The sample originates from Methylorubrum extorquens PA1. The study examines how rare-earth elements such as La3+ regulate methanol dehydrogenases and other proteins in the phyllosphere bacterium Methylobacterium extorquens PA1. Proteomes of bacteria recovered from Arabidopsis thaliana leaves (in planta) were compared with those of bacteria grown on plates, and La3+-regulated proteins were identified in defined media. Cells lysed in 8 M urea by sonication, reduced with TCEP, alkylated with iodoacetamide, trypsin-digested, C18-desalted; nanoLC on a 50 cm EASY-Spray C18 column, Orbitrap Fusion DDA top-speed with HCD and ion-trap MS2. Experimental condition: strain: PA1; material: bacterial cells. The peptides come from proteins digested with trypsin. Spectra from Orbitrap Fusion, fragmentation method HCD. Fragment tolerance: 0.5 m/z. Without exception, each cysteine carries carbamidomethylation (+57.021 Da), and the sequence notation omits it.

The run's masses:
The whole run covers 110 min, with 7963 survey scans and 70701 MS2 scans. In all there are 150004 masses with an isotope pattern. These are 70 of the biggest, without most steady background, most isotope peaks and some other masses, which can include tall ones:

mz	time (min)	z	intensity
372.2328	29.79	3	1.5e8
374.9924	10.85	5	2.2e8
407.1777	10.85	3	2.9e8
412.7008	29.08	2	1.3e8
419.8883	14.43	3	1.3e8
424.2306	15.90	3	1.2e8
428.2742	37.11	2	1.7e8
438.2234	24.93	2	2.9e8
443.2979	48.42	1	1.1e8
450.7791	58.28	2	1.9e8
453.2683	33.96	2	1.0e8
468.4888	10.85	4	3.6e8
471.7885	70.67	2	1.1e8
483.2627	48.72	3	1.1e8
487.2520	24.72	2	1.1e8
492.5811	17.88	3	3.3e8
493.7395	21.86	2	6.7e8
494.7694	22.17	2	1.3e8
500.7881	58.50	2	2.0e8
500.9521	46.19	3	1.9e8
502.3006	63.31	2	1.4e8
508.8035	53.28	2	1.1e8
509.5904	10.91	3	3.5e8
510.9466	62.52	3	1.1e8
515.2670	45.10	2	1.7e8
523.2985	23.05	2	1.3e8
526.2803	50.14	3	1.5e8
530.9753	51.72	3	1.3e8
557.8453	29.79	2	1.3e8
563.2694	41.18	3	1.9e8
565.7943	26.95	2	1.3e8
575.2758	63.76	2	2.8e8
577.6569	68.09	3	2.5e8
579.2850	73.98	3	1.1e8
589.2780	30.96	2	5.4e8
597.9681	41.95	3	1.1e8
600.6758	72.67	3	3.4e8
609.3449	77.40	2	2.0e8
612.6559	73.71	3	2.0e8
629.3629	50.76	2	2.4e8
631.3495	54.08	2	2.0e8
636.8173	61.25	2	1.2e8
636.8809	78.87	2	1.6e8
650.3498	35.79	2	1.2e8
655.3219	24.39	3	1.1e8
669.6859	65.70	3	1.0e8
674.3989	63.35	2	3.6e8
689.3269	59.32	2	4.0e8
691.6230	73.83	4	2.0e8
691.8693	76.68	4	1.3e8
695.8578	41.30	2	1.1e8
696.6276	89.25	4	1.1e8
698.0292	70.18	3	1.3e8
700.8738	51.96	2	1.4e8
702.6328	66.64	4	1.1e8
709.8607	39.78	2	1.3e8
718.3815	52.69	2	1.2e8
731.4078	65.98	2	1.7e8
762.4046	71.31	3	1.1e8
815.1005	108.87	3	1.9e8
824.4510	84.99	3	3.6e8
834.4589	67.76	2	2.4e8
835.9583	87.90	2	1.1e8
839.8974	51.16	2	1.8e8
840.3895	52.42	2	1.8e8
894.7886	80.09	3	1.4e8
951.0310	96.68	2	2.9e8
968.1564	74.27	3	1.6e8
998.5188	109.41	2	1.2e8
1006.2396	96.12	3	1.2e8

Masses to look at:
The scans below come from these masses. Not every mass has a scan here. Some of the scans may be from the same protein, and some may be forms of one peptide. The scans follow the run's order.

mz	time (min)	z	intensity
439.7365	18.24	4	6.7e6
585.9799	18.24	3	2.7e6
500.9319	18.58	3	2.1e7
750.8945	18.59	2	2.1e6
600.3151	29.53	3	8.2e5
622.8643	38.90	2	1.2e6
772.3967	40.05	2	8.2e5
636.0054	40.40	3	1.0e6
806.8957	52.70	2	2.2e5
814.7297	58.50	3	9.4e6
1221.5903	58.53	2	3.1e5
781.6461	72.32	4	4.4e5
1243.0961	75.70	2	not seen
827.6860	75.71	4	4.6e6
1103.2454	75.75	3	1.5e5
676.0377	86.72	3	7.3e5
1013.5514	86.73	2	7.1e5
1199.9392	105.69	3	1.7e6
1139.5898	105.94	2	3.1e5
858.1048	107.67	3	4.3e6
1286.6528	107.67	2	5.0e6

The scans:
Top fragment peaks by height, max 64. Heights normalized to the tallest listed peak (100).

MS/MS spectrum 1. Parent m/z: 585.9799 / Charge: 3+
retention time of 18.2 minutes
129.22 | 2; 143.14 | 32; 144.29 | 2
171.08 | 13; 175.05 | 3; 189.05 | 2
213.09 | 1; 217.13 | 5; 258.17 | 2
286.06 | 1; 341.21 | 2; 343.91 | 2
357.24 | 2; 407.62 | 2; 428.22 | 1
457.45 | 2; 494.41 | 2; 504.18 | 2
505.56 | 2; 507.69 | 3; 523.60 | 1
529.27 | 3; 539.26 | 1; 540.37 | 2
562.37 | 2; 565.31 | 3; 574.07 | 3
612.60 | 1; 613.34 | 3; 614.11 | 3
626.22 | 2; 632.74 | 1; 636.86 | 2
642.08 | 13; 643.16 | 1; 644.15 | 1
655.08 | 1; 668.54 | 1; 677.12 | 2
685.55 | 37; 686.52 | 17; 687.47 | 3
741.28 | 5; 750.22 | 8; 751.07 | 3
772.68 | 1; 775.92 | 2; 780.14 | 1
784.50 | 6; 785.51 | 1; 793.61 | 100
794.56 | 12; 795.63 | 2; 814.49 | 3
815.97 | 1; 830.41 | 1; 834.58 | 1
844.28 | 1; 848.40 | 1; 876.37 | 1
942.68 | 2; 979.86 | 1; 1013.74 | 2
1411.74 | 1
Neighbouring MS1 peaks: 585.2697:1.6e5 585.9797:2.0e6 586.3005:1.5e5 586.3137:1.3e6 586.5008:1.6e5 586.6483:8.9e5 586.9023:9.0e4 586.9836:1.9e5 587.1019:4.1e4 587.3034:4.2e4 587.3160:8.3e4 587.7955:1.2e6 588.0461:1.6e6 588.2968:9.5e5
Putative IDs:
1) AVSESGPDAKKPTALER | 0.99
From: Catalase-related peroxidase (KEC54_13030, A0AAX3WPH9, Methylorubrum extorquens)
Ions assigned:
129.22 | 2 "?"; 143.14 | 32 "a2+"; 144.29 | 2 "?"
171.08 | 13 "b2+"; 175.05 | 3 "y1+"; 189.05 | 2 "?"
213.09 | 1 "?"; 217.13 | 5 "?"; 258.17 | 2 "b3+"
286.06 | 1 "?"; 341.21 | 2 "?"; 343.91 | 2 "?"
357.24 | 2 "?"; 407.62 | 2 "?"; 428.22 | 1 "?"
457.45 | 2 "y13+++"; 494.41 | 2 "?"; 504.18 | 2 "?"
505.56 | 2 "?"; 507.69 | 3 "y9++"; 523.60 | 1 "?"
529.27 | 3 "?"; 539.26 | 1 "?"; 540.37 | 2 "?"
562.37 | 2 "y16+++"; 565.31 | 3 "y10++"; 574.07 | 3 "?"
612.60 | 1 "?"; 613.34 | 3 "y11++"; 614.11 | 3 "?"
626.22 | 2 "?"; 632.74 | 1 "?"; 636.86 | 2 "?"
642.08 | 13 "y12++"; 643.16 | 1 "?"; 644.15 | 1 "?"
655.08 | 1 "?"; 668.54 | 1 "?"; 677.12 | 2 "?"
685.55 | 37 "y13++"; 686.52 | 17 "?"; 687.47 | 3 "?"
741.28 | 5 "?"; 750.22 | 8 "y14++"; 751.07 | 3 "?"
772.68 | 1 "?"; 775.92 | 2 "?"; 780.14 | 1 "?"
784.50 | 6 "y15-H2O++"; 785.51 | 1 "?"; 793.61 | 100 "y15++"
794.56 | 12 "?"; 795.63 | 2 "?"; 814.49 | 3 "?"
815.97 | 1 "?"; 830.41 | 1 "?"; 834.58 | 1 "?"
844.28 | 1 "?"; 848.40 | 1 "?"; 876.37 | 1 "?"
942.68 | 2 "?"; 979.86 | 1 "?"; 1013.74 | 2 "?"
1411.74 | 1 "?"

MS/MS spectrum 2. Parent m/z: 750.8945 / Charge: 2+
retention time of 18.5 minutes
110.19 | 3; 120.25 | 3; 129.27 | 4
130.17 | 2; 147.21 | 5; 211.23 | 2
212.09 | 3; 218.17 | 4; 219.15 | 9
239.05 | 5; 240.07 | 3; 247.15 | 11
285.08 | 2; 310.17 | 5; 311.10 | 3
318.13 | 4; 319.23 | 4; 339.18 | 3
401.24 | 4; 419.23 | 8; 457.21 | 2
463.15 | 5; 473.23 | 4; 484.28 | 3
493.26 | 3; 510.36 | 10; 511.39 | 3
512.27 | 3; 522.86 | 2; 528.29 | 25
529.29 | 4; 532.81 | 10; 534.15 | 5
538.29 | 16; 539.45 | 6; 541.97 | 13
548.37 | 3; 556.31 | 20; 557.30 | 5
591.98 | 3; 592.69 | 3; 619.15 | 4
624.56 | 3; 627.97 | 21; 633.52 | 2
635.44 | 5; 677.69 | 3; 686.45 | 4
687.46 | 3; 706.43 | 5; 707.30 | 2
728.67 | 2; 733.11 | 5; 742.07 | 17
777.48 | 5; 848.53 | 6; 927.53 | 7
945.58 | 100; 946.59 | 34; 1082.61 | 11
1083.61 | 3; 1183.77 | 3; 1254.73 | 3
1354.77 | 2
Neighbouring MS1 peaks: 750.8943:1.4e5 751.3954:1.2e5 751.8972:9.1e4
Putative IDs:
1) FVATHPAAATAGSTAK | 0.99
From: Catalase-related peroxidase (KEC54_13030, A0AAX3WPH9, Methylorubrum extorquens)
Ions assigned:
110.19 | 3 "immonium H"; 120.25 | 3 "?"; 129.27 | 4 "?"
130.17 | 2 "?"; 147.21 | 5 "y1+"; 211.23 | 2 "?"
212.09 | 3 "?"; 218.17 | 4 "y2+"; 219.15 | 9 "a2+"
239.05 | 5 "?"; 240.07 | 3 "?"; 247.15 | 11 "b2+"
285.08 | 2 "?"; 310.17 | 5 "?"; 311.10 | 3 "?"
318.13 | 4 "b3+"; 319.23 | 4 "y3+"; 339.18 | 3 "?"
401.24 | 4 "b4-H2O+"; 419.23 | 8 "b4+"; 457.21 | 2 "?"
463.15 | 5 "?"; 473.23 | 4 "?"; 484.28 | 3 "?"
493.26 | 3 "?"; 510.36 | 10 "?"; 511.39 | 3 "?"
512.27 | 3 "?"; 522.86 | 2 "?"; 528.29 | 25 "a5+"
529.29 | 4 "?"; 532.81 | 10 "y12-H2O++"; 534.15 | 5 "?"
538.29 | 16 "b5-H2O+"; 539.45 | 6 "b5-H2O+ iso1"; 541.97 | 13 "y12++"
548.37 | 3 "?"; 556.31 | 20 "b5+"; 557.30 | 5 "b5+ iso1"
591.98 | 3 "?"; 592.69 | 3 "?"; 619.15 | 4 "?"
624.56 | 3 "?"; 627.97 | 21 "y14++"; 633.52 | 2 "?"
635.44 | 5 "?"; 677.69 | 3 "?"; 686.45 | 4 "?"
687.46 | 3 "?"; 706.43 | 5 "?"; 707.30 | 2 "?"
728.67 | 2 "?"; 733.11 | 5 "?"; 742.07 | 17 "prec-H2O++"
777.48 | 5 "?"; 848.53 | 6 "?"; 927.53 | 7 "y11-H2O+"
945.58 | 100 "y11+"; 946.59 | 34 "y11+ iso1"; 1082.61 | 11 "y12+"
1083.61 | 3 "y12+ iso1"; 1183.77 | 3 "y13+"; 1254.73 | 3 "y14+"
1354.77 | 2 "b15+"

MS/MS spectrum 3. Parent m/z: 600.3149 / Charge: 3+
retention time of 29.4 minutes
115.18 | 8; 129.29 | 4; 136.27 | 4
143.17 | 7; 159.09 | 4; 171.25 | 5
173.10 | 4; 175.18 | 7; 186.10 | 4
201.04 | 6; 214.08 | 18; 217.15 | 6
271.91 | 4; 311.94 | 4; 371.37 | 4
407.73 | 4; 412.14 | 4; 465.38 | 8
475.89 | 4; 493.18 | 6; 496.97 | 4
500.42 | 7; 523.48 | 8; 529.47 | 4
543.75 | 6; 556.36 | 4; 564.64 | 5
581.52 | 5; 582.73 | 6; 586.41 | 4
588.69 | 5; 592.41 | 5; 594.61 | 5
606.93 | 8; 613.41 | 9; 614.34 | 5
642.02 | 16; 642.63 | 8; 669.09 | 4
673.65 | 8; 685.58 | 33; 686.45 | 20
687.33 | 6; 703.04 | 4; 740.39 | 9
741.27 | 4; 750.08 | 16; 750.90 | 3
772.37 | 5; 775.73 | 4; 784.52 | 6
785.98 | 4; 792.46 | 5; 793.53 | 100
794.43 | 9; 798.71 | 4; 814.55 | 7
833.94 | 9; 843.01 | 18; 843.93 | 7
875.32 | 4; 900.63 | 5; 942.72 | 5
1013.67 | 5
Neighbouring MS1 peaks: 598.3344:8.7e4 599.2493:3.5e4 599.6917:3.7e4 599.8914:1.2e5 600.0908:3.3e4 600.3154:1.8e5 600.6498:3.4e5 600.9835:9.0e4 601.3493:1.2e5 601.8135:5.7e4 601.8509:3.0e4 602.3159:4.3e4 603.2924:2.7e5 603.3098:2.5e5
Compared with scan 1, the neutral mass is about 43.00 Da heavier. Recurring here: scan 1's y1+, y11++, y12++, y13++, y14++ and y15++. Shifted by that mass: that scan's b2+ to 214.08.
Putative IDs:
1) (carb)-AVSESGPDAKKPTALER | 0.85
From: Catalase-related peroxidase (KEC54_13030, A0AAX3WPH9, Methylorubrum extorquens)
Ions assigned:
115.18 | 8 "b1+"; 129.29 | 4 "?"; 136.27 | 4 "?"
143.17 | 7 "?"; 159.09 | 4 "?"; 171.25 | 5 "?"
173.10 | 4 "?"; 175.18 | 7 "y1+"; 186.10 | 4 "?"
201.04 | 6 "?"; 214.08 | 18 "b2+"; 217.15 | 6 "?"
271.91 | 4 "?"; 311.94 | 4 "?"; 371.37 | 4 "?"
407.73 | 4 "?"; 412.14 | 4 "?"; 465.38 | 8 "?"
475.89 | 4 "?"; 493.18 | 6 "?"; 496.97 | 4 "?"
500.42 | 7 "?"; 523.48 | 8 "?"; 529.47 | 4 "?"
543.75 | 6 "?"; 556.36 | 4 "?"; 564.64 | 5 "?"
581.52 | 5 "?"; 582.73 | 6 "?"; 586.41 | 4 "?"
588.69 | 5 "?"; 592.41 | 5 "?"; 594.61 | 5 "?"
606.93 | 8 "?"; 613.41 | 9 "y11++"; 614.34 | 5 "?"
642.02 | 16 "y12++"; 642.63 | 8 "?"; 669.09 | 4 "?"
673.65 | 8 "?"; 685.58 | 33 "y13++"; 686.45 | 20 "y6+"
687.33 | 6 "y6+ iso1"; 703.04 | 4 "?"; 740.39 | 9 "?"
741.27 | 4 "?"; 750.08 | 16 "y14++"; 750.90 | 3 "?"
772.37 | 5 "?"; 775.73 | 4 "?"; 784.52 | 6 "?"
785.98 | 4 "?"; 792.46 | 5 "?"; 793.53 | 100 "y15++"
794.43 | 9 "?"; 798.71 | 4 "?"; 814.55 | 7 "y7+"
833.94 | 9 "y16-H2O++"; 843.01 | 18 "y16++"; 843.93 | 7 "?"
875.32 | 4 "?"; 900.63 | 5 "?"; 942.72 | 5 "y8+"
1013.67 | 5 "y9+"

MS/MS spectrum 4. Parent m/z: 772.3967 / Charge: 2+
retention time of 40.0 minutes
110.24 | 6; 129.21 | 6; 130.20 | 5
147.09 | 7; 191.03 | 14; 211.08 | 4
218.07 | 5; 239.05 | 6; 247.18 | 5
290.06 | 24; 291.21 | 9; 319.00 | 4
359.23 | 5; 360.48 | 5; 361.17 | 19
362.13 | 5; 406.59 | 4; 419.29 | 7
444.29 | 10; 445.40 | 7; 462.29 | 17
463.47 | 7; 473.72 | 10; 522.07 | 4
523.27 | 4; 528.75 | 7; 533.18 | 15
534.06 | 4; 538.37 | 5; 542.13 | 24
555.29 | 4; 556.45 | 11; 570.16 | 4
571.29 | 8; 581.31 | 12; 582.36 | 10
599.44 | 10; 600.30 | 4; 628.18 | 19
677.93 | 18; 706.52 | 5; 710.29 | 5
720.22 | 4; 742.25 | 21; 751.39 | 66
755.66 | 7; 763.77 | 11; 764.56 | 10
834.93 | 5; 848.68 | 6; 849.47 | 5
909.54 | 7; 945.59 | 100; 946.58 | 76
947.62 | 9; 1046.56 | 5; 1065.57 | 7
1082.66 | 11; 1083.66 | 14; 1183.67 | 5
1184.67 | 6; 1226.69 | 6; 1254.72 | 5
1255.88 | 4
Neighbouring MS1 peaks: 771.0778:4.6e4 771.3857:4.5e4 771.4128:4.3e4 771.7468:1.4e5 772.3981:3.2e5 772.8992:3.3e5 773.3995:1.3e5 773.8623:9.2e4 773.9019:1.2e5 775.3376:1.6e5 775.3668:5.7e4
Compared with scan 2, the neutral mass is about 43.00 Da heavier. Recurring here: that scan's y1+, y2+, y11+, y12+, y12++, y13+, y14+ and y14++. Shifted by that mass: scan 2's b2+ to 290.06, b3+ to 361.17, b4+ to 462.29, b5+ to 599.44.
Putative IDs:
1) (carb)-FVATHPAAATAGSTAK | 0.85
From: Catalase-related peroxidase (KEC54_13030, A0AAX3WPH9, Methylorubrum extorquens)
Ions assigned:
110.24 | 6 "immonium H"; 129.21 | 6 "y1-H2O+"; 130.20 | 5 "?"
147.09 | 7 "y1+"; 191.03 | 14 "b1+"; 211.08 | 4 "?"
218.07 | 5 "y2+"; 239.05 | 6 "?"; 247.18 | 5 "?"
290.06 | 24 "b2+"; 291.21 | 9 "?"; 319.00 | 4 "?"
359.23 | 5 "?"; 360.48 | 5 "?"; 361.17 | 19 "b3+"
362.13 | 5 "b3+ iso1"; 406.59 | 4 "?"; 419.29 | 7 "?"
444.29 | 10 "b4-H2O+"; 445.40 | 7 "?"; 462.29 | 17 "b4+"
463.47 | 7 "?"; 473.72 | 10 "y11++"; 522.07 | 4 "?"
523.27 | 4 "?"; 528.75 | 7 "?"; 533.18 | 15 "?"
534.06 | 4 "?"; 538.37 | 5 "?"; 542.13 | 24 "y12++"
555.29 | 4 "?"; 556.45 | 11 "?"; 570.16 | 4 "?"
571.29 | 8 "a5+"; 581.31 | 12 "b5-H2O+"; 582.36 | 10 "?"
599.44 | 10 "b5+"; 600.30 | 4 "b5+ iso1"; 628.18 | 19 "y14++"
677.93 | 18 "?"; 706.52 | 5 "y8+"; 710.29 | 5 "?"
720.22 | 4 "?"; 742.25 | 21 "?"; 751.39 | 66 "?"
755.66 | 7 "?"; 763.77 | 11 "prec-H2O++"; 764.56 | 10 "?"
834.93 | 5 "?"; 848.68 | 6 "y10+"; 849.47 | 5 "?"
909.54 | 7 "b9+"; 945.59 | 100 "y11+"; 946.58 | 76 "y11+ iso1"
947.62 | 9 "?"; 1046.56 | 5 "?"; 1065.57 | 7 "y12-NH3+"
1082.66 | 11 "y12+"; 1083.66 | 14 "?"; 1183.67 | 5 "y13+"
1184.67 | 6 "?"; 1226.69 | 6 "?"; 1254.72 | 5 "y14+"
1255.88 | 4 "y14+ iso1"

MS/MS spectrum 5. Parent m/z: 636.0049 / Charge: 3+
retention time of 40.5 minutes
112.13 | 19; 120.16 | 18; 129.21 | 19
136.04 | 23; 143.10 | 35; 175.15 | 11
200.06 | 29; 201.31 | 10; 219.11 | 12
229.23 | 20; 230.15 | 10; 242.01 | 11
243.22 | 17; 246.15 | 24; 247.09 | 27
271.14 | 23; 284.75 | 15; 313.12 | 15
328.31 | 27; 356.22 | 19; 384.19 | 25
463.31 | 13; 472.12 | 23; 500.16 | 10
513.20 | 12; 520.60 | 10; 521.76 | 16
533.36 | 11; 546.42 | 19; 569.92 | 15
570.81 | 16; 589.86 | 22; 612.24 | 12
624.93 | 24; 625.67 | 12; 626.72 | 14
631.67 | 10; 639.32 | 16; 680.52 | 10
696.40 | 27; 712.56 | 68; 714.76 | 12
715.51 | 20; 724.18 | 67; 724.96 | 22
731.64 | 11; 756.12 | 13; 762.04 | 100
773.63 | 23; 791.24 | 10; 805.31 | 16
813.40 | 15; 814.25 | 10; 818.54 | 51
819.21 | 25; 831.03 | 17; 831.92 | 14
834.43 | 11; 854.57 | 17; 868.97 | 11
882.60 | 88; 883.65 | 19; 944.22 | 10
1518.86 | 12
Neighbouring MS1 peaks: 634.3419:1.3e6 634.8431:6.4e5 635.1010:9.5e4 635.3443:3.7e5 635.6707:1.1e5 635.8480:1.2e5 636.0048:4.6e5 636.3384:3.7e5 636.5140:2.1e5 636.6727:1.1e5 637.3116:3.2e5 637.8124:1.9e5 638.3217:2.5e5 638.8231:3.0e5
Putative IDs:
1) AAGAIVNAVDRPHLCDVK | 0.99
From: Uroporphyrinogen-III C-methyltransferase (cobA, A0AAX3WBM1, Methylorubrum extorquens)
Ions assigned:
112.13 | 19 "?"; 120.16 | 18 "?"; 129.21 | 19 "?"
136.04 | 23 "?"; 143.10 | 35 "b2+"; 175.15 | 11 "?"
200.06 | 29 "b3+"; 201.31 | 10 "?"; 219.11 | 12 "?"
229.23 | 20 "?"; 230.15 | 10 "?"; 242.01 | 11 "?"
243.22 | 17 "?"; 246.15 | 24 "y2+"; 247.09 | 27 "?"
271.14 | 23 "b4+"; 284.75 | 15 "?"; 313.12 | 15 "?"
328.31 | 27 "?"; 356.22 | 19 "a5+"; 384.19 | 25 "b5+"
463.31 | 13 "?"; 472.12 | 23 "?"; 500.16 | 10 "?"
513.20 | 12 "?"; 520.60 | 10 "?"; 521.76 | 16 "?"
533.36 | 11 "?"; 546.42 | 19 "?"; 569.92 | 15 "?"
570.81 | 16 "?"; 589.86 | 22 "?"; 612.24 | 12 "?"
624.93 | 24 "?"; 625.67 | 12 "?"; 626.72 | 14 "?"
631.67 | 10 "?"; 639.32 | 16 "?"; 680.52 | 10 "?"
696.40 | 27 "?"; 712.56 | 68 "y12++"; 714.76 | 12 "?"
715.51 | 20 "?"; 724.18 | 67 "?"; 724.96 | 22 "?"
731.64 | 11 "?"; 756.12 | 13 "?"; 762.04 | 100 "y13++"
773.63 | 23 "b15++"; 791.24 | 10 "?"; 805.31 | 16 "?"
813.40 | 15 "?"; 814.25 | 10 "?"; 818.54 | 51 "y14++"
819.21 | 25 "?"; 831.03 | 17 "b16++"; 831.92 | 14 "?"
834.43 | 11 "?"; 854.57 | 17 "?"; 868.97 | 11 "?"
882.60 | 88 "y16++"; 883.65 | 19 "?"; 944.22 | 10 "?"
1518.86 | 12 "?"

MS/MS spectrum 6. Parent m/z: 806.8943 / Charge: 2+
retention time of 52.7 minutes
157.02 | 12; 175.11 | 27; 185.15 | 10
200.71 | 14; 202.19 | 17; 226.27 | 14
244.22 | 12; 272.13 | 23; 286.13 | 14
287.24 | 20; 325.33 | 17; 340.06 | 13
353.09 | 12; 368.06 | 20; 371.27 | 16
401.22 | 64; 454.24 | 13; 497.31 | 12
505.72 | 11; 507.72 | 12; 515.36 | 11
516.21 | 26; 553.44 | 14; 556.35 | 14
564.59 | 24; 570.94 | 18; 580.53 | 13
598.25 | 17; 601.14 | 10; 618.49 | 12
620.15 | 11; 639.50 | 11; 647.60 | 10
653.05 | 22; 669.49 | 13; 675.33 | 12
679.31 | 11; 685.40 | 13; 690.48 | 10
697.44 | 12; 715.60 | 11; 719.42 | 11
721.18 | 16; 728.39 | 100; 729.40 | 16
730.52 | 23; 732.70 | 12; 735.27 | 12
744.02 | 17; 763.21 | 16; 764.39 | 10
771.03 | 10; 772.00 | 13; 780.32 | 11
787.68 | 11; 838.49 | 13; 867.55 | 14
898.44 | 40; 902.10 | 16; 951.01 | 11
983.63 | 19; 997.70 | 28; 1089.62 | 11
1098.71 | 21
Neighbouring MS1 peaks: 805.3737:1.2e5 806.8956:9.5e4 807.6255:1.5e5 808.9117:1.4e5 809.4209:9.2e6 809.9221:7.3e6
Putative IDs:
1) SGGLAETVAVPDDPER | 0.99
From: Molybdopterin molybdenumtransferase (TK0001_2938, A0A2N9AQW3, Methylorubrum extorquens)
Ions assigned:
157.02 | 12 "?"; 175.11 | 27 "y1+"; 185.15 | 10 "?"
200.71 | 14 "?"; 202.19 | 17 "b3+"; 226.27 | 14 "?"
244.22 | 12 "?"; 272.13 | 23 "?"; 286.13 | 14 "?"
287.24 | 20 "a4+ or y2-NH3+"; 325.33 | 17 "?"; 340.06 | 13 "?"
353.09 | 12 "?"; 368.06 | 20 "?"; 371.27 | 16 "?"
401.22 | 64 "y3+"; 454.24 | 13 "?"; 497.31 | 12 "b6-H2O+"
505.72 | 11 "?"; 507.72 | 12 "?"; 515.36 | 11 "b6+"
516.21 | 26 "y4+"; 553.44 | 14 "?"; 556.35 | 14 "?"
564.59 | 24 "?"; 570.94 | 18 "?"; 580.53 | 13 "?"
598.25 | 17 "b7-H2O+"; 601.14 | 10 "?"; 618.49 | 12 "?"
620.15 | 11 "?"; 639.50 | 11 "?"; 647.60 | 10 "?"
653.05 | 22 "?"; 669.49 | 13 "?"; 675.33 | 12 "?"
679.31 | 11 "?"; 685.40 | 13 "?"; 690.48 | 10 "?"
697.44 | 12 "b8-H2O+ or y13-H2O++"; 715.60 | 11 "?"; 719.42 | 11 "?"
721.18 | 16 "?"; 728.39 | 100 "y6+"; 729.40 | 16 "y6+ iso1"
730.52 | 23 "?"; 732.70 | 12 "?"; 735.27 | 12 "?"
744.02 | 17 "?"; 763.21 | 16 "?"; 764.39 | 10 "?"
771.03 | 10 "?"; 772.00 | 13 "?"; 780.32 | 11 "?"
787.68 | 11 "?"; 838.49 | 13 "?"; 867.55 | 14 "b10-H2O+"
898.44 | 40 "y8+"; 902.10 | 16 "?"; 951.01 | 11 "?"
983.63 | 19 "?"; 997.70 | 28 "y9+"; 1089.62 | 11 "?"
1098.71 | 21 "y10+"

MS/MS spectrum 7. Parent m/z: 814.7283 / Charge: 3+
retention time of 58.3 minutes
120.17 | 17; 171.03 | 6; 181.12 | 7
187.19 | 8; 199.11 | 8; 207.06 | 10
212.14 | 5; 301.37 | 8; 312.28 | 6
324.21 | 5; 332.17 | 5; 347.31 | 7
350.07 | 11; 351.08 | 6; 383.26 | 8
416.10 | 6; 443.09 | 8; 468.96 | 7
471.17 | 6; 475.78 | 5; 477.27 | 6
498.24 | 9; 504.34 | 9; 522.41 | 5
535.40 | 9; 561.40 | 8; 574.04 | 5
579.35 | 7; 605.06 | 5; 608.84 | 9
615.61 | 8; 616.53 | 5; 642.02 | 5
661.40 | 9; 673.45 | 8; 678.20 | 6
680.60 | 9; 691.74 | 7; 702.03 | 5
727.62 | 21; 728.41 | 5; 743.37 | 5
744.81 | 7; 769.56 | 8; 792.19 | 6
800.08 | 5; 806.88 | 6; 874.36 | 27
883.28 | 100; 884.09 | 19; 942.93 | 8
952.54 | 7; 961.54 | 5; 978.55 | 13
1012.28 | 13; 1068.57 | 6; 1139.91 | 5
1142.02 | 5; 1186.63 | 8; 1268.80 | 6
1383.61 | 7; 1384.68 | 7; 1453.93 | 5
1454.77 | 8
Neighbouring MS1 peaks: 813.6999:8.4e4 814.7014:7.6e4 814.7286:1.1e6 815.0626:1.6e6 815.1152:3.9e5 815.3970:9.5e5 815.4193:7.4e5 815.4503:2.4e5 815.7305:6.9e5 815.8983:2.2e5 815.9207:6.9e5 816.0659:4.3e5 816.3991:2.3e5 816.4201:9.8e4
Putative IDs:
1) FSDATGVPTIADGAANANPHGMSLK | 0.99
From: Catalase-related peroxidase (KEC54_13030, A0AAX3WPH9, Methylorubrum extorquens)
Ions assigned:
120.17 | 17 "immonium F"; 171.03 | 6 "?"; 181.12 | 7 "?"
187.19 | 8 "?"; 199.11 | 8 "?"; 207.06 | 10 "a2+"
212.14 | 5 "?"; 301.37 | 8 "?"; 312.28 | 6 "?"
324.21 | 5 "?"; 332.17 | 5 "b3-H2O+"; 347.31 | 7 "y3+"
350.07 | 11 "b3+"; 351.08 | 6 "?"; 383.26 | 8 "?"
416.10 | 6 "?"; 443.09 | 8 "?"; 468.96 | 7 "?"
471.17 | 6 "?"; 475.78 | 5 "?"; 477.27 | 6 "?"
498.24 | 9 "?"; 504.34 | 9 "b5-H2O+"; 522.41 | 5 "b5+"
535.40 | 9 "y5+"; 561.40 | 8 "?"; 574.04 | 5 "?"
579.35 | 7 "?"; 605.06 | 5 "?"; 608.84 | 9 "?"
615.61 | 8 "?"; 616.53 | 5 "?"; 642.02 | 5 "?"
661.40 | 9 "?"; 673.45 | 8 "?"; 678.20 | 6 "b7+"
680.60 | 9 "?"; 691.74 | 7 "?"; 702.03 | 5 "?"
727.62 | 21 "y15++"; 728.41 | 5 "?"; 743.37 | 5 "?"
744.81 | 7 "b16++"; 769.56 | 8 "y7+"; 792.19 | 6 "?"
800.08 | 5 "?"; 806.88 | 6 "?"; 874.36 | 27 "y18-H2O++ or y18-NH3++"
883.28 | 100 "y8+ or y18++"; 884.09 | 19 "?"; 942.93 | 8 "?"
952.54 | 7 "?"; 961.54 | 5 "?"; 978.55 | 13 "?"
1012.28 | 13 "?"; 1068.57 | 6 "y10+"; 1139.91 | 5 "?"
1142.02 | 5 "?"; 1186.63 | 8 "?"; 1268.80 | 6 "?"
1383.61 | 7 "?"; 1384.68 | 7 "?"; 1453.93 | 5 "?"
1454.77 | 8 "?"

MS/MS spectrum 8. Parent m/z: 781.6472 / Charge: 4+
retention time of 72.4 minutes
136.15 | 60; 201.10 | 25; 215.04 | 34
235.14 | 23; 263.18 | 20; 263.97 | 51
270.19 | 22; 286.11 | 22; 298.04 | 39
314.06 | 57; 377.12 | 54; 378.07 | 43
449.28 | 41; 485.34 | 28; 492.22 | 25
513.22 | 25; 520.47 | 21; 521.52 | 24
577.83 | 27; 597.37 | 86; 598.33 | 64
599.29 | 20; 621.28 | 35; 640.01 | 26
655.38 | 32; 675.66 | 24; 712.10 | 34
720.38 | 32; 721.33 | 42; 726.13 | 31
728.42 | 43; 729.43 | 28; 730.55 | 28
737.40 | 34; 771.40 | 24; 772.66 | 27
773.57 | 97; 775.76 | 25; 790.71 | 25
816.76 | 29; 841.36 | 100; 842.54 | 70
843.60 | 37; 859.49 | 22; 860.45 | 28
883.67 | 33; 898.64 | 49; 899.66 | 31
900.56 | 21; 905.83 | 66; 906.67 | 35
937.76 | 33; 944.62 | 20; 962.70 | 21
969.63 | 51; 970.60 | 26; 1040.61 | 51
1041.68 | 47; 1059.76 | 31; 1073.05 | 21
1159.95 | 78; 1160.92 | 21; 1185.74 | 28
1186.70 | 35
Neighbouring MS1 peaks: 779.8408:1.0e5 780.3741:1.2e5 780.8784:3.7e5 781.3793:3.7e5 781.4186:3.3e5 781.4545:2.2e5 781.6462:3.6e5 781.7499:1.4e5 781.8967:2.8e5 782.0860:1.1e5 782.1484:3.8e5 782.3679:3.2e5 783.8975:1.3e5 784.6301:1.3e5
Putative IDs:
1) VDVYAEEPSEELRGVPAEIAAGSVTLHER | 0.99
From: Uroporphyrinogen-III C-methyltransferase (cobA, A0AAX3WBM1, Methylorubrum extorquens)
Ions assigned:
136.15 | 60 "immonium Y"; 201.10 | 25 "?"; 215.04 | 34 "b2+"
235.14 | 23 "?"; 263.18 | 20 "?"; 263.97 | 51 "?"
270.19 | 22 "?"; 286.11 | 22 "y2-H2O+ or a3+"; 298.04 | 39 "?"
314.06 | 57 "b3+"; 377.12 | 54 "?"; 378.07 | 43 "?"
449.28 | 41 "?"; 485.34 | 28 "y9++"; 492.22 | 25 "?"
513.22 | 25 "?"; 520.47 | 21 "?"; 521.52 | 24 "?"
577.83 | 27 "?"; 597.37 | 86 "?"; 598.33 | 64 "?"
599.29 | 20 "?"; 621.28 | 35 "?"; 640.01 | 26 "?"
655.38 | 32 "y5+"; 675.66 | 24 "?"; 712.10 | 34 "?"
720.38 | 32 "?"; 721.33 | 42 "?"; 726.13 | 31 "y14++"
728.42 | 43 "?"; 729.43 | 28 "?"; 730.55 | 28 "?"
737.40 | 34 "?"; 771.40 | 24 "?"; 772.66 | 27 "?"
773.57 | 97 "y22+++"; 775.76 | 25 "y15++"; 790.71 | 25 "?"
816.76 | 29 "y23+++"; 841.36 | 100 "y7+"; 842.54 | 70 "y7+ iso1"
843.60 | 37 "?"; 859.49 | 22 "?"; 860.45 | 28 "?"
883.67 | 33 "?"; 898.64 | 49 "y8+"; 899.66 | 31 "y8+ iso1"
900.56 | 21 "?"; 905.83 | 66 "?"; 906.67 | 35 "?"
937.76 | 33 "y26+++"; 944.62 | 20 "?"; 962.70 | 21 "?"
969.63 | 51 "y9+"; 970.60 | 26 "y9+ iso1"; 1040.61 | 51 "y10+"
1041.68 | 47 "?"; 1059.76 | 31 "?"; 1073.05 | 21 "?"
1159.95 | 78 "y22++"; 1160.92 | 21 "?"; 1185.74 | 28 "b23++"
1186.70 | 35 "?"

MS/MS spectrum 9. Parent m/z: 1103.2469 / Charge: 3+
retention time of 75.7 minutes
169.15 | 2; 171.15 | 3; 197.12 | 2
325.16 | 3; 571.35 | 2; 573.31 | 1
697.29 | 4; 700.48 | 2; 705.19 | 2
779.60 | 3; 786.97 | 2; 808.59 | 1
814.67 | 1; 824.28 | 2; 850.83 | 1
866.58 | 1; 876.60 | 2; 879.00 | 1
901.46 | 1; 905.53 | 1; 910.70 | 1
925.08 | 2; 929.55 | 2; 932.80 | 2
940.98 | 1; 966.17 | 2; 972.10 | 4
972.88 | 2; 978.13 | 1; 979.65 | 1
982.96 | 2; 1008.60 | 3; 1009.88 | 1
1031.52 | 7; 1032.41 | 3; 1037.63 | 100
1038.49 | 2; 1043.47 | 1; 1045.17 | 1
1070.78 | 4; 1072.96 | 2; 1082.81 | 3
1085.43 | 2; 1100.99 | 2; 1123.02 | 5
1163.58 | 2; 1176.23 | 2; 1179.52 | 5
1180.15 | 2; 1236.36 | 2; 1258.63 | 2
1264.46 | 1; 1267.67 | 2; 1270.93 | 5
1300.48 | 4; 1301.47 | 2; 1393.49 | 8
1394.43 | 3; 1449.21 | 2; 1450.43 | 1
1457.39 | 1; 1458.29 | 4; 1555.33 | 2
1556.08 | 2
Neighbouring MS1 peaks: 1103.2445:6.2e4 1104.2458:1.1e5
Putative IDs:
1) VVPVQGEEILSAEEAAKREPNYLVDEIGPR | 0.90
From: Catalase-related peroxidase (KEC54_13030, A0AAX3WPH9, Methylorubrum extorquens)
Ions assigned:
169.15 | 2 "?"; 171.15 | 3 "a2+"; 197.12 | 2 "?"
325.16 | 3 "?"; 571.35 | 2 "?"; 573.31 | 1 "?"
697.29 | 4 "?"; 700.48 | 2 "?"; 705.19 | 2 "?"
779.60 | 3 "y13++"; 786.97 | 2 "?"; 808.59 | 1 "?"
814.67 | 1 "?"; 824.28 | 2 "y22+++"; 850.83 | 1 "?"
866.58 | 1 "?"; 876.60 | 2 "?"; 879.00 | 1 "?"
901.46 | 1 "?"; 905.53 | 1 "?"; 910.70 | 1 "?"
925.08 | 2 "?"; 929.55 | 2 "?"; 932.80 | 2 "?"
940.98 | 1 "?"; 966.17 | 2 "?"; 972.10 | 4 "y26+++"
972.88 | 2 "?"; 978.13 | 1 "?"; 979.65 | 1 "?"
982.96 | 2 "?"; 1008.60 | 3 "?"; 1009.88 | 1 "?"
1031.52 | 7 "?"; 1032.41 | 3 "?"; 1037.63 | 100 "y28+++"
1038.49 | 2 "?"; 1043.47 | 1 "?"; 1045.17 | 1 "?"
1070.78 | 4 "?"; 1072.96 | 2 "?"; 1082.81 | 3 "?"
1085.43 | 2 "?"; 1100.99 | 2 "?"; 1123.02 | 5 "y20++"
1163.58 | 2 "?"; 1176.23 | 2 "?"; 1179.52 | 5 "y21++"
1180.15 | 2 "?"; 1236.36 | 2 "?"; 1258.63 | 2 "?"
1264.46 | 1 "?"; 1267.67 | 2 "?"; 1270.93 | 5 "?"
1300.48 | 4 "y23++"; 1301.47 | 2 "?"; 1393.49 | 8 "y25++"
1394.43 | 3 "?"; 1449.21 | 2 "?"; 1450.43 | 1 "?"
1457.39 | 1 "?"; 1458.29 | 4 "?"; 1555.33 | 2 "?"
1556.08 | 2 "?"

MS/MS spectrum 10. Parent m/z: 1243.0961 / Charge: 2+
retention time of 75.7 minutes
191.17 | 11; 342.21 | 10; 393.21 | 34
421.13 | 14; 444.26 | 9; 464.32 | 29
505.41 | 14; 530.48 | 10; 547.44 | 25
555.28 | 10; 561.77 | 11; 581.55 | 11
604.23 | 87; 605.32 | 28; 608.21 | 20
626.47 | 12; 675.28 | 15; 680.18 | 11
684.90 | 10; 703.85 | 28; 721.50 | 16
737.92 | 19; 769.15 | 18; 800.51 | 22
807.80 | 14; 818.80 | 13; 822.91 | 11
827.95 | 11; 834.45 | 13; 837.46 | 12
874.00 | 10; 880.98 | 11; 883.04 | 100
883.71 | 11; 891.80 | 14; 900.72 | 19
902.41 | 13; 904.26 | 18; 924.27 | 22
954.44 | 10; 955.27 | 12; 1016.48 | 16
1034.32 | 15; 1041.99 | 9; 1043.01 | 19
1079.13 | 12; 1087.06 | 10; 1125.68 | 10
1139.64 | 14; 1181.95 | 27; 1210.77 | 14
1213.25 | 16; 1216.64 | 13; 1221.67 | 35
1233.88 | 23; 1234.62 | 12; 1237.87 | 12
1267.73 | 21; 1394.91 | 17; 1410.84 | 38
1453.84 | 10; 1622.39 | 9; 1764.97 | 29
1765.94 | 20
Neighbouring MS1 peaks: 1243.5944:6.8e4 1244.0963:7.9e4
Putative IDs:
1) (carb)-FSDATGVPTIADGAANANPHGMSLK | 0.90
From: Catalase-related peroxidase (KEC54_13030, A0AAX3WPH9, Methylorubrum extorquens)
Ions assigned:
191.17 | 11 "b1+"; 342.21 | 10 "?"; 393.21 | 34 "b3+"
421.13 | 14 "?"; 444.26 | 9 "?"; 464.32 | 29 "b4+"
505.41 | 14 "?"; 530.48 | 10 "?"; 547.44 | 25 "b5-H2O+"
555.28 | 10 "?"; 561.77 | 11 "?"; 581.55 | 11 "?"
604.23 | 87 "b6-H2O+"; 605.32 | 28 "b6-H2O+ iso1"; 608.21 | 20 "?"
626.47 | 12 "?"; 675.28 | 15 "?"; 680.18 | 11 "?"
684.90 | 10 "?"; 703.85 | 28 "?"; 721.50 | 16 "b7+"
737.92 | 19 "?"; 769.15 | 18 "?"; 800.51 | 22 "b8-H2O+"
807.80 | 14 "?"; 818.80 | 13 "?"; 822.91 | 11 "?"
827.95 | 11 "?"; 834.45 | 13 "y17++"; 837.46 | 12 "?"
874.00 | 10 "?"; 880.98 | 11 "?"; 883.04 | 100 "y18++"
883.71 | 11 "y8+"; 891.80 | 14 "?"; 900.72 | 19 "?"
902.41 | 13 "?"; 904.26 | 18 "?"; 924.27 | 22 "?"
954.44 | 10 "y9+"; 955.27 | 12 "?"; 1016.48 | 16 "?"
1034.32 | 15 "?"; 1041.99 | 9 "?"; 1043.01 | 19 "?"
1079.13 | 12 "?"; 1087.06 | 10 "?"; 1125.68 | 10 "?"
1139.64 | 14 "y11+"; 1181.95 | 27 "?"; 1210.77 | 14 "y12+"
1213.25 | 16 "?"; 1216.64 | 13 "?"; 1221.67 | 35 "?"
1233.88 | 23 "?"; 1234.62 | 12 "?"; 1237.87 | 12 "?"
1267.73 | 21 "y13+"; 1394.91 | 17 "?"; 1410.84 | 38 "?"
1453.84 | 10 "y15+"; 1622.39 | 9 "?"; 1764.97 | 29 "y18+"
1765.94 | 20 "y18+ iso1"

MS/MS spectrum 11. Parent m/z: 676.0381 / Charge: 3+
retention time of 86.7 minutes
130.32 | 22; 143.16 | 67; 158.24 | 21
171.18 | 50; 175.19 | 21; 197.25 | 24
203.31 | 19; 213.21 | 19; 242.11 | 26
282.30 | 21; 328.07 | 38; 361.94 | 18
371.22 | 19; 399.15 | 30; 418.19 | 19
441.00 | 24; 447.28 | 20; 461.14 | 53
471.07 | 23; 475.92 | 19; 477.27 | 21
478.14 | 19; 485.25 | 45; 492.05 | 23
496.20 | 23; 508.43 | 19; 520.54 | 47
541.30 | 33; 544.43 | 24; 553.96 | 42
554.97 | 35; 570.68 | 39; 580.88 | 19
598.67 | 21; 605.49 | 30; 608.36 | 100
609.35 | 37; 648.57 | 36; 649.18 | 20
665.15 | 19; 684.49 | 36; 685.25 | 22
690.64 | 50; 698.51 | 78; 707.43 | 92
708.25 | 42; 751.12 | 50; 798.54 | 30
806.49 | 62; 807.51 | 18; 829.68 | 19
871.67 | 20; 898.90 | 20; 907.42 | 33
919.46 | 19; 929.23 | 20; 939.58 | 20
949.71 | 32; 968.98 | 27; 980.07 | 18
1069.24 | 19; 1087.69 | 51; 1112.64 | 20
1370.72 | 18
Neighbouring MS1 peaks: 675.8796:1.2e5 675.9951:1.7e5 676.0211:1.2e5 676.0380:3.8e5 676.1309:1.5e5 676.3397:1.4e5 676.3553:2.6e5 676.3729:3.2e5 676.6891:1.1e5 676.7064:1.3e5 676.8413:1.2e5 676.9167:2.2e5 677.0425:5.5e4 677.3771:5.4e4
Putative IDs:
1) AVAEGLAPETPALVVFNATR | 0.99
From: Uroporphyrinogen-III C-methyltransferase (cobA, A0AAX3WBM1, Methylorubrum extorquens)
Ions assigned:
130.32 | 22 "?"; 143.16 | 67 "a2+"; 158.24 | 21 "?"
171.18 | 50 "b2+"; 175.19 | 21 "y1+"; 197.25 | 24 "?"
203.31 | 19 "?"; 213.21 | 19 "?"; 242.11 | 26 "b3+"
282.30 | 21 "?"; 328.07 | 38 "?"; 361.94 | 18 "?"
371.22 | 19 "b4+"; 399.15 | 30 "?"; 418.19 | 19 "?"
441.00 | 24 "?"; 447.28 | 20 "?"; 461.14 | 53 "y4+"
471.07 | 23 "?"; 475.92 | 19 "?"; 477.27 | 21 "?"
478.14 | 19 "?"; 485.25 | 45 "?"; 492.05 | 23 "?"
496.20 | 23 "?"; 508.43 | 19 "?"; 520.54 | 47 "?"
541.30 | 33 "b6+"; 544.43 | 24 "y10++"; 553.96 | 42 "?"
554.97 | 35 "?"; 570.68 | 39 "?"; 580.88 | 19 "?"
598.67 | 21 "?"; 605.49 | 30 "?"; 608.36 | 100 "y5+"
609.35 | 37 "y5+ iso1"; 648.57 | 36 "?"; 649.18 | 20 "?"
665.15 | 19 "?"; 684.49 | 36 "?"; 685.25 | 22 "?"
690.64 | 50 "?"; 698.51 | 78 "?"; 707.43 | 92 "y6+"
708.25 | 42 "y6+ iso1"; 751.12 | 50 "?"; 798.54 | 30 "?"
806.49 | 62 "y7+"; 807.51 | 18 "y7+ iso1"; 829.68 | 19 "?"
871.67 | 20 "?"; 898.90 | 20 "?"; 907.42 | 33 "?"
919.46 | 19 "y8+ or y18-H2O++"; 929.23 | 20 "?"; 939.58 | 20 "b10+"
949.71 | 32 "?"; 968.98 | 27 "?"; 980.07 | 18 "?"
1069.24 | 19 "?"; 1087.69 | 51 "y10+"; 1112.64 | 20 "?"
1370.72 | 18 "?"

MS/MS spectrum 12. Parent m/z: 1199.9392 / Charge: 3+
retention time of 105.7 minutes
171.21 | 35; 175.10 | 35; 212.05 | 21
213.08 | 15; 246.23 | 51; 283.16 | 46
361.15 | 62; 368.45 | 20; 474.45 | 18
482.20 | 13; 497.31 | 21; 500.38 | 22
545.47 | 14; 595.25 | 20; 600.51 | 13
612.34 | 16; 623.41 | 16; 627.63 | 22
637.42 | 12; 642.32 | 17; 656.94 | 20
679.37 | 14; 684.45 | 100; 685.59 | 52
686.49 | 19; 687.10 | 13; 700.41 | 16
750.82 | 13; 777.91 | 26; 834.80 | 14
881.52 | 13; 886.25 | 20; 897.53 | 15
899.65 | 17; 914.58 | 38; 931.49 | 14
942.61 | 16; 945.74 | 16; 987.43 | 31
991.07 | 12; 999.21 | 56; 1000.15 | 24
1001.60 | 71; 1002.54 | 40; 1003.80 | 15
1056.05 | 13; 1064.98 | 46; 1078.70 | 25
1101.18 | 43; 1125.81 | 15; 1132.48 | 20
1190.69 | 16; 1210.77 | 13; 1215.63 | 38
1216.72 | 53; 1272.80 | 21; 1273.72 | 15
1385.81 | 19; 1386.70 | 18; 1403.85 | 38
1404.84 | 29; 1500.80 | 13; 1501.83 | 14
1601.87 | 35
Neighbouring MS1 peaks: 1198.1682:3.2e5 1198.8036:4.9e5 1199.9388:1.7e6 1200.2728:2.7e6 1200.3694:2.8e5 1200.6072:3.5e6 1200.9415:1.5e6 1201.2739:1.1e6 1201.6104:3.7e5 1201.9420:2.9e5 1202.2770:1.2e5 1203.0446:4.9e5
Putative IDs:
1) VVPDSAEAEKALLFMPNALTDGIDVSDDPLIDAR | 0.90
From: Catalase-related peroxidase (KEC54_13030, A0AAX3WPH9, Methylorubrum extorquens)
Ions assigned:
171.21 | 35 "a2+"; 175.10 | 35 "y1+"; 212.05 | 21 "?"
213.08 | 15 "?"; 246.23 | 51 "y2+"; 283.16 | 46 "?"
361.15 | 62 "y3+"; 368.45 | 20 "?"; 474.45 | 18 "y4+"
482.20 | 13 "?"; 497.31 | 21 "?"; 500.38 | 22 "?"
545.47 | 14 "?"; 595.25 | 20 "?"; 600.51 | 13 "?"
612.34 | 16 "?"; 623.41 | 16 "?"; 627.63 | 22 "?"
637.42 | 12 "?"; 642.32 | 17 "?"; 656.94 | 20 "?"
679.37 | 14 "?"; 684.45 | 100 "y6+"; 685.59 | 52 "y6+ iso1"
686.49 | 19 "?"; 687.10 | 13 "?"; 700.41 | 16 "?"
750.82 | 13 "y14++"; 777.91 | 26 "?"; 834.80 | 14 "?"
881.52 | 13 "?"; 886.25 | 20 "?"; 897.53 | 15 "y8-NH3+"
899.65 | 17 "?"; 914.58 | 38 "y8+"; 931.49 | 14 "?"
942.61 | 16 "b18++"; 945.74 | 16 "?"; 987.43 | 31 "?"
991.07 | 12 "?"; 999.21 | 56 "y19++ or b19++"; 1000.15 | 24 "?"
1001.60 | 71 "y9+"; 1002.54 | 40 "y9+ iso1"; 1003.80 | 15 "?"
1056.05 | 13 "?"; 1064.98 | 46 "y20++"; 1078.70 | 25 "?"
1101.18 | 43 "?"; 1125.81 | 15 "?"; 1132.48 | 20 "?"
1190.69 | 16 "?"; 1210.77 | 13 "b12+"; 1215.63 | 38 "y11+"
1216.72 | 53 "?"; 1272.80 | 21 "?"; 1273.72 | 15 "?"
1385.81 | 19 "y13+"; 1386.70 | 18 "y13+ iso1"; 1403.85 | 38 "?"
1404.84 | 29 "?"; 1500.80 | 13 "y14+"; 1501.83 | 14 "y14+ iso1"
1601.87 | 35 "y15+ or b15+"

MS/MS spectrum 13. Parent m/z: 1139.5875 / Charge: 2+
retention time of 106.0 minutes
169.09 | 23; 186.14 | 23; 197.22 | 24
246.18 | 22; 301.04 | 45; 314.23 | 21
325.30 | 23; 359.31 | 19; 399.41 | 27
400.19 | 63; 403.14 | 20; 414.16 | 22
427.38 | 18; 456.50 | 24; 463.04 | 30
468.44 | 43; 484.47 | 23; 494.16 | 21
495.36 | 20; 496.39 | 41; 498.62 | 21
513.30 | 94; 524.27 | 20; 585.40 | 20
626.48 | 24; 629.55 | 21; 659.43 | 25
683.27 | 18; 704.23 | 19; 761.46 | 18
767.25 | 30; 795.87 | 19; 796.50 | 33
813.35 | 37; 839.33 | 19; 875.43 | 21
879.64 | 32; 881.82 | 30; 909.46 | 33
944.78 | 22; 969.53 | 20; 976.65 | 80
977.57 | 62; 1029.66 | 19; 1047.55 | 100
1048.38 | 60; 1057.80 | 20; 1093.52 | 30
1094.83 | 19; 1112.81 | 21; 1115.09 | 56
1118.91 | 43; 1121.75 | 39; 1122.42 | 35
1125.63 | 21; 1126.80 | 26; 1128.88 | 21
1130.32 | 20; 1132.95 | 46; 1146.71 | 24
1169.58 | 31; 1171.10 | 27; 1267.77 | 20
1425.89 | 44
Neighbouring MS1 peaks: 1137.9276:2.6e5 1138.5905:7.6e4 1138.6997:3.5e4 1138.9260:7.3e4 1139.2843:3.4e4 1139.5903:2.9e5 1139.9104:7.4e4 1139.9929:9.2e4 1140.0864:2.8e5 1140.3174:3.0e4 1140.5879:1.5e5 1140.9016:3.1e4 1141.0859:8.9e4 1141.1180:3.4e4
Putative IDs:
1) NADVILYDDLVAPEILDYAR | 0.99
From: Uroporphyrinogen-III C-methyltransferase (cobA, A0AAX3WBM1, Methylorubrum extorquens)
Ions assigned:
169.09 | 23 "b2-NH3+"; 186.14 | 23 "b2+"; 197.22 | 24 "?"
246.18 | 22 "y2+"; 301.04 | 45 "b3+"; 314.23 | 21 "?"
325.30 | 23 "?"; 359.31 | 19 "?"; 399.41 | 27 "?"
400.19 | 63 "b4+"; 403.14 | 20 "?"; 414.16 | 22 "?"
427.38 | 18 "?"; 456.50 | 24 "?"; 463.04 | 30 "?"
468.44 | 43 "?"; 484.47 | 23 "?"; 494.16 | 21 "?"
495.36 | 20 "?"; 496.39 | 41 "b5-NH3+"; 498.62 | 21 "?"
513.30 | 94 "b5+"; 524.27 | 20 "y4+"; 585.40 | 20 "?"
626.48 | 24 "b6+"; 629.55 | 21 "?"; 659.43 | 25 "?"
683.27 | 18 "?"; 704.23 | 19 "?"; 761.46 | 18 "a7+"
767.25 | 30 "?"; 795.87 | 19 "?"; 796.50 | 33 "?"
813.35 | 37 "?"; 839.33 | 19 "?"; 875.43 | 21 "?"
879.64 | 32 "y7+"; 881.82 | 30 "?"; 909.46 | 33 "?"
944.78 | 22 "?"; 969.53 | 20 "?"; 976.65 | 80 "y8+"
977.57 | 62 "y8+ iso1"; 1029.66 | 19 "y9-H2O+"; 1047.55 | 100 "y9+"
1048.38 | 60 "y9+ iso1"; 1057.80 | 20 "?"; 1093.52 | 30 "?"
1094.83 | 19 "?"; 1112.81 | 21 "?"; 1115.09 | 56 "?"
1118.91 | 43 "?"; 1121.75 | 39 "?"; 1122.42 | 35 "?"
1125.63 | 21 "?"; 1126.80 | 26 "?"; 1128.88 | 21 "?"
1130.32 | 20 "?"; 1132.95 | 46 "?"; 1146.71 | 24 "y10+"
1169.58 | 31 "?"; 1171.10 | 27 "?"; 1267.77 | 20 "?"
1425.89 | 44 "?"

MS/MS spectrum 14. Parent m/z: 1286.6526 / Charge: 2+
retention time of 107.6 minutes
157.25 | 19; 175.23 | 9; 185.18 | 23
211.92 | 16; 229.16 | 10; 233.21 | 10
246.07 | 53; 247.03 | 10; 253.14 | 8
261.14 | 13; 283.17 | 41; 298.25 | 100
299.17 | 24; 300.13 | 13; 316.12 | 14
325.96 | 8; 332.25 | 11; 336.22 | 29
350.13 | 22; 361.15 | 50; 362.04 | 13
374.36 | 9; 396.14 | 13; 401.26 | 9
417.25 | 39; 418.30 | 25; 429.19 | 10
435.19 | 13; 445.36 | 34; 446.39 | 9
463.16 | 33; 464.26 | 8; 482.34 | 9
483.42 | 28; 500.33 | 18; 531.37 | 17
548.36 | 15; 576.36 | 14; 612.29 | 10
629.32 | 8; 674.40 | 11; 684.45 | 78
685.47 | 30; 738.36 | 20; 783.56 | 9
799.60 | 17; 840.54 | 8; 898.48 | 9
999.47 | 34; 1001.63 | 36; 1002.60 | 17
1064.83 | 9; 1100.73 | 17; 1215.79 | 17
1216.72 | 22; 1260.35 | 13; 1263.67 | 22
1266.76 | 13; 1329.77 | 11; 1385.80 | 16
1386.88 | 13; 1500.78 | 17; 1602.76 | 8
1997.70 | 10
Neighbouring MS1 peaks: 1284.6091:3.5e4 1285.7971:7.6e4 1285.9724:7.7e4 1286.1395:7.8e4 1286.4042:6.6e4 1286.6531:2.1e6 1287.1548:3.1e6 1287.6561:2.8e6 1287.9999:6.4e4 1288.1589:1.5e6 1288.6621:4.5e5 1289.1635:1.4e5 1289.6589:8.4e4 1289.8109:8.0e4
Relative to scan 12, the neutral mass is about 1025.51 Da lighter. Recurring here: that scan's y2+, y3+, y6+, y9+, y11+, y13+, y14+ and y20++. Shifted by that mass: that scan's b12+ to 185.18 (b2+ here).
Putative IDs:
1) ALLFMPNALTDGIDVSDDPLIDAR | 0.99
From: Catalase-related peroxidase (KEC54_13030, A0AAX3WPH9, Methylorubrum extorquens)
Ions assigned:
157.25 | 19 "a2+ or y1-H2O+"; 175.23 | 9 "y1+"; 185.18 | 23 "b2+"
211.92 | 16 "?"; 229.16 | 10 "y2-NH3+"; 233.21 | 10 "?"
246.07 | 53 "y2+"; 247.03 | 10 "?"; 253.14 | 8 "?"
261.14 | 13 "?"; 283.17 | 41 "?"; 298.25 | 100 "b3+"
299.17 | 24 "?"; 300.13 | 13 "?"; 316.12 | 14 "?"
325.96 | 8 "?"; 332.25 | 11 "?"; 336.22 | 29 "?"
350.13 | 22 "?"; 361.15 | 50 "y3+"; 362.04 | 13 "y3+ iso1"
374.36 | 9 "?"; 396.14 | 13 "?"; 401.26 | 9 "?"
417.25 | 39 "a4+"; 418.30 | 25 "?"; 429.19 | 10 "?"
435.19 | 13 "?"; 445.36 | 34 "b4+"; 446.39 | 9 "b4+ iso1"
463.16 | 33 "?"; 464.26 | 8 "?"; 482.34 | 9 "?"
483.42 | 28 "?"; 500.33 | 18 "?"; 531.37 | 17 "?"
548.36 | 15 "a5+"; 576.36 | 14 "b5+"; 612.29 | 10 "?"
629.32 | 8 "?"; 674.40 | 11 "?"; 684.45 | 78 "y6+"
685.47 | 30 "y6+ iso1"; 738.36 | 20 "?"; 783.56 | 9 "?"
799.60 | 17 "y7+"; 840.54 | 8 "b8-H2O+"; 898.48 | 9 "?"
999.47 | 34 "y19++"; 1001.63 | 36 "y9+"; 1002.60 | 17 "y9+ iso1"
1064.83 | 9 "y20++"; 1100.73 | 17 "y10+"; 1215.79 | 17 "y11+"
1216.72 | 22 "a12+"; 1260.35 | 13 "?"; 1263.67 | 22 "?"
1266.76 | 13 "?"; 1329.77 | 11 "a13+"; 1385.80 | 16 "y13+"
1386.88 | 13 "y13+ iso1"; 1500.78 | 17 "y14+"; 1602.76 | 8 "?"
1997.70 | 10 "?"

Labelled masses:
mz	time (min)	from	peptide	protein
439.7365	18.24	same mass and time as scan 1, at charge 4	AVSESGPDAKKPTALER	Catalase-related peroxidase (A0AAX3WPH9)
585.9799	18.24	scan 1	AVSESGPDAKKPTALER	Catalase-related peroxidase (A0AAX3WPH9)
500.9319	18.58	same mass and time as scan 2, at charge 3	FVATHPAAATAGSTAK	Catalase-related peroxidase (A0AAX3WPH9)
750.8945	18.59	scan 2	FVATHPAAATAGSTAK	Catalase-related peroxidase (A0AAX3WPH9)
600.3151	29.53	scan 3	(carb)-AVSESGPDAKKPTALER	Catalase-related peroxidase (A0AAX3WPH9)
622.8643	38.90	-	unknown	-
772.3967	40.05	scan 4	(carb)-FVATHPAAATAGSTAK	Catalase-related peroxidase (A0AAX3WPH9)
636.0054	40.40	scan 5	AAGAIVNAVDRPHLCDVK	cobA
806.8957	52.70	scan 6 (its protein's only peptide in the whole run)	SGGLAETVAVPDDPER	Molybdopterin molybdenumtransferase (A0A2N9AQW3) (rests on one peptide)
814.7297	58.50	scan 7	FSDATGVPTIADGAANANPHGMSLK	Catalase-related peroxidase (A0AAX3WPH9)
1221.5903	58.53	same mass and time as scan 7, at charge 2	FSDATGVPTIADGAANANPHGMSLK	Catalase-related peroxidase (A0AAX3WPH9)
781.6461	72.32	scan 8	VDVYAEEPSEELRGVPAEIAAGSVTLHER	cobA
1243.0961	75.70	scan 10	(carb)-FSDATGVPTIADGAANANPHGMSLK	Catalase-related peroxidase (A0AAX3WPH9)
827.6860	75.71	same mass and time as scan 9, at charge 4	VVPVQGEEILSAEEAAKREPNYLVDEIGPR	Catalase-related peroxidase (A0AAX3WPH9)
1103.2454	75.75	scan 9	VVPVQGEEILSAEEAAKREPNYLVDEIGPR	Catalase-related peroxidase (A0AAX3WPH9)
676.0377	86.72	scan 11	AVAEGLAPETPALVVFNATR	cobA
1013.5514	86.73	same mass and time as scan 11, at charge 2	AVAEGLAPETPALVVFNATR	cobA
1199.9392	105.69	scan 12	VVPDSAEAEKALLFMPNALTDGIDVSDDPLIDAR	Catalase-related peroxidase (A0AAX3WPH9)
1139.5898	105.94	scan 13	NADVILYDDLVAPEILDYAR	cobA
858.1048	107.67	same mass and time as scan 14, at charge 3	ALLFMPNALTDGIDVSDDPLIDAR	Catalase-related peroxidase (A0AAX3WPH9)
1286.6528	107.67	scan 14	ALLFMPNALTDGIDVSDDPLIDAR	Catalase-related peroxidase (A0AAX3WPH9)

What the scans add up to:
- Scans 1, 2, 3, 4, 7, 9, 10, 12 and 14: 6 peptides of Catalase-related peroxidase (KEC54_13030, A0AAX3WPH9, Methylorubrum extorquens). These scans cover residues 89-113, 146-178, 210-239 and 284-317 of its 330 residues.
- Scans 5, 8, 11 and 13: 4 peptides of Uroporphyrinogen-III C-methyltransferase (cobA, A0AAX3WBM1, Methylorubrum extorquens). These scans cover residues 54-82, 114-131, 257-276 and 413-432 of its 485 residues.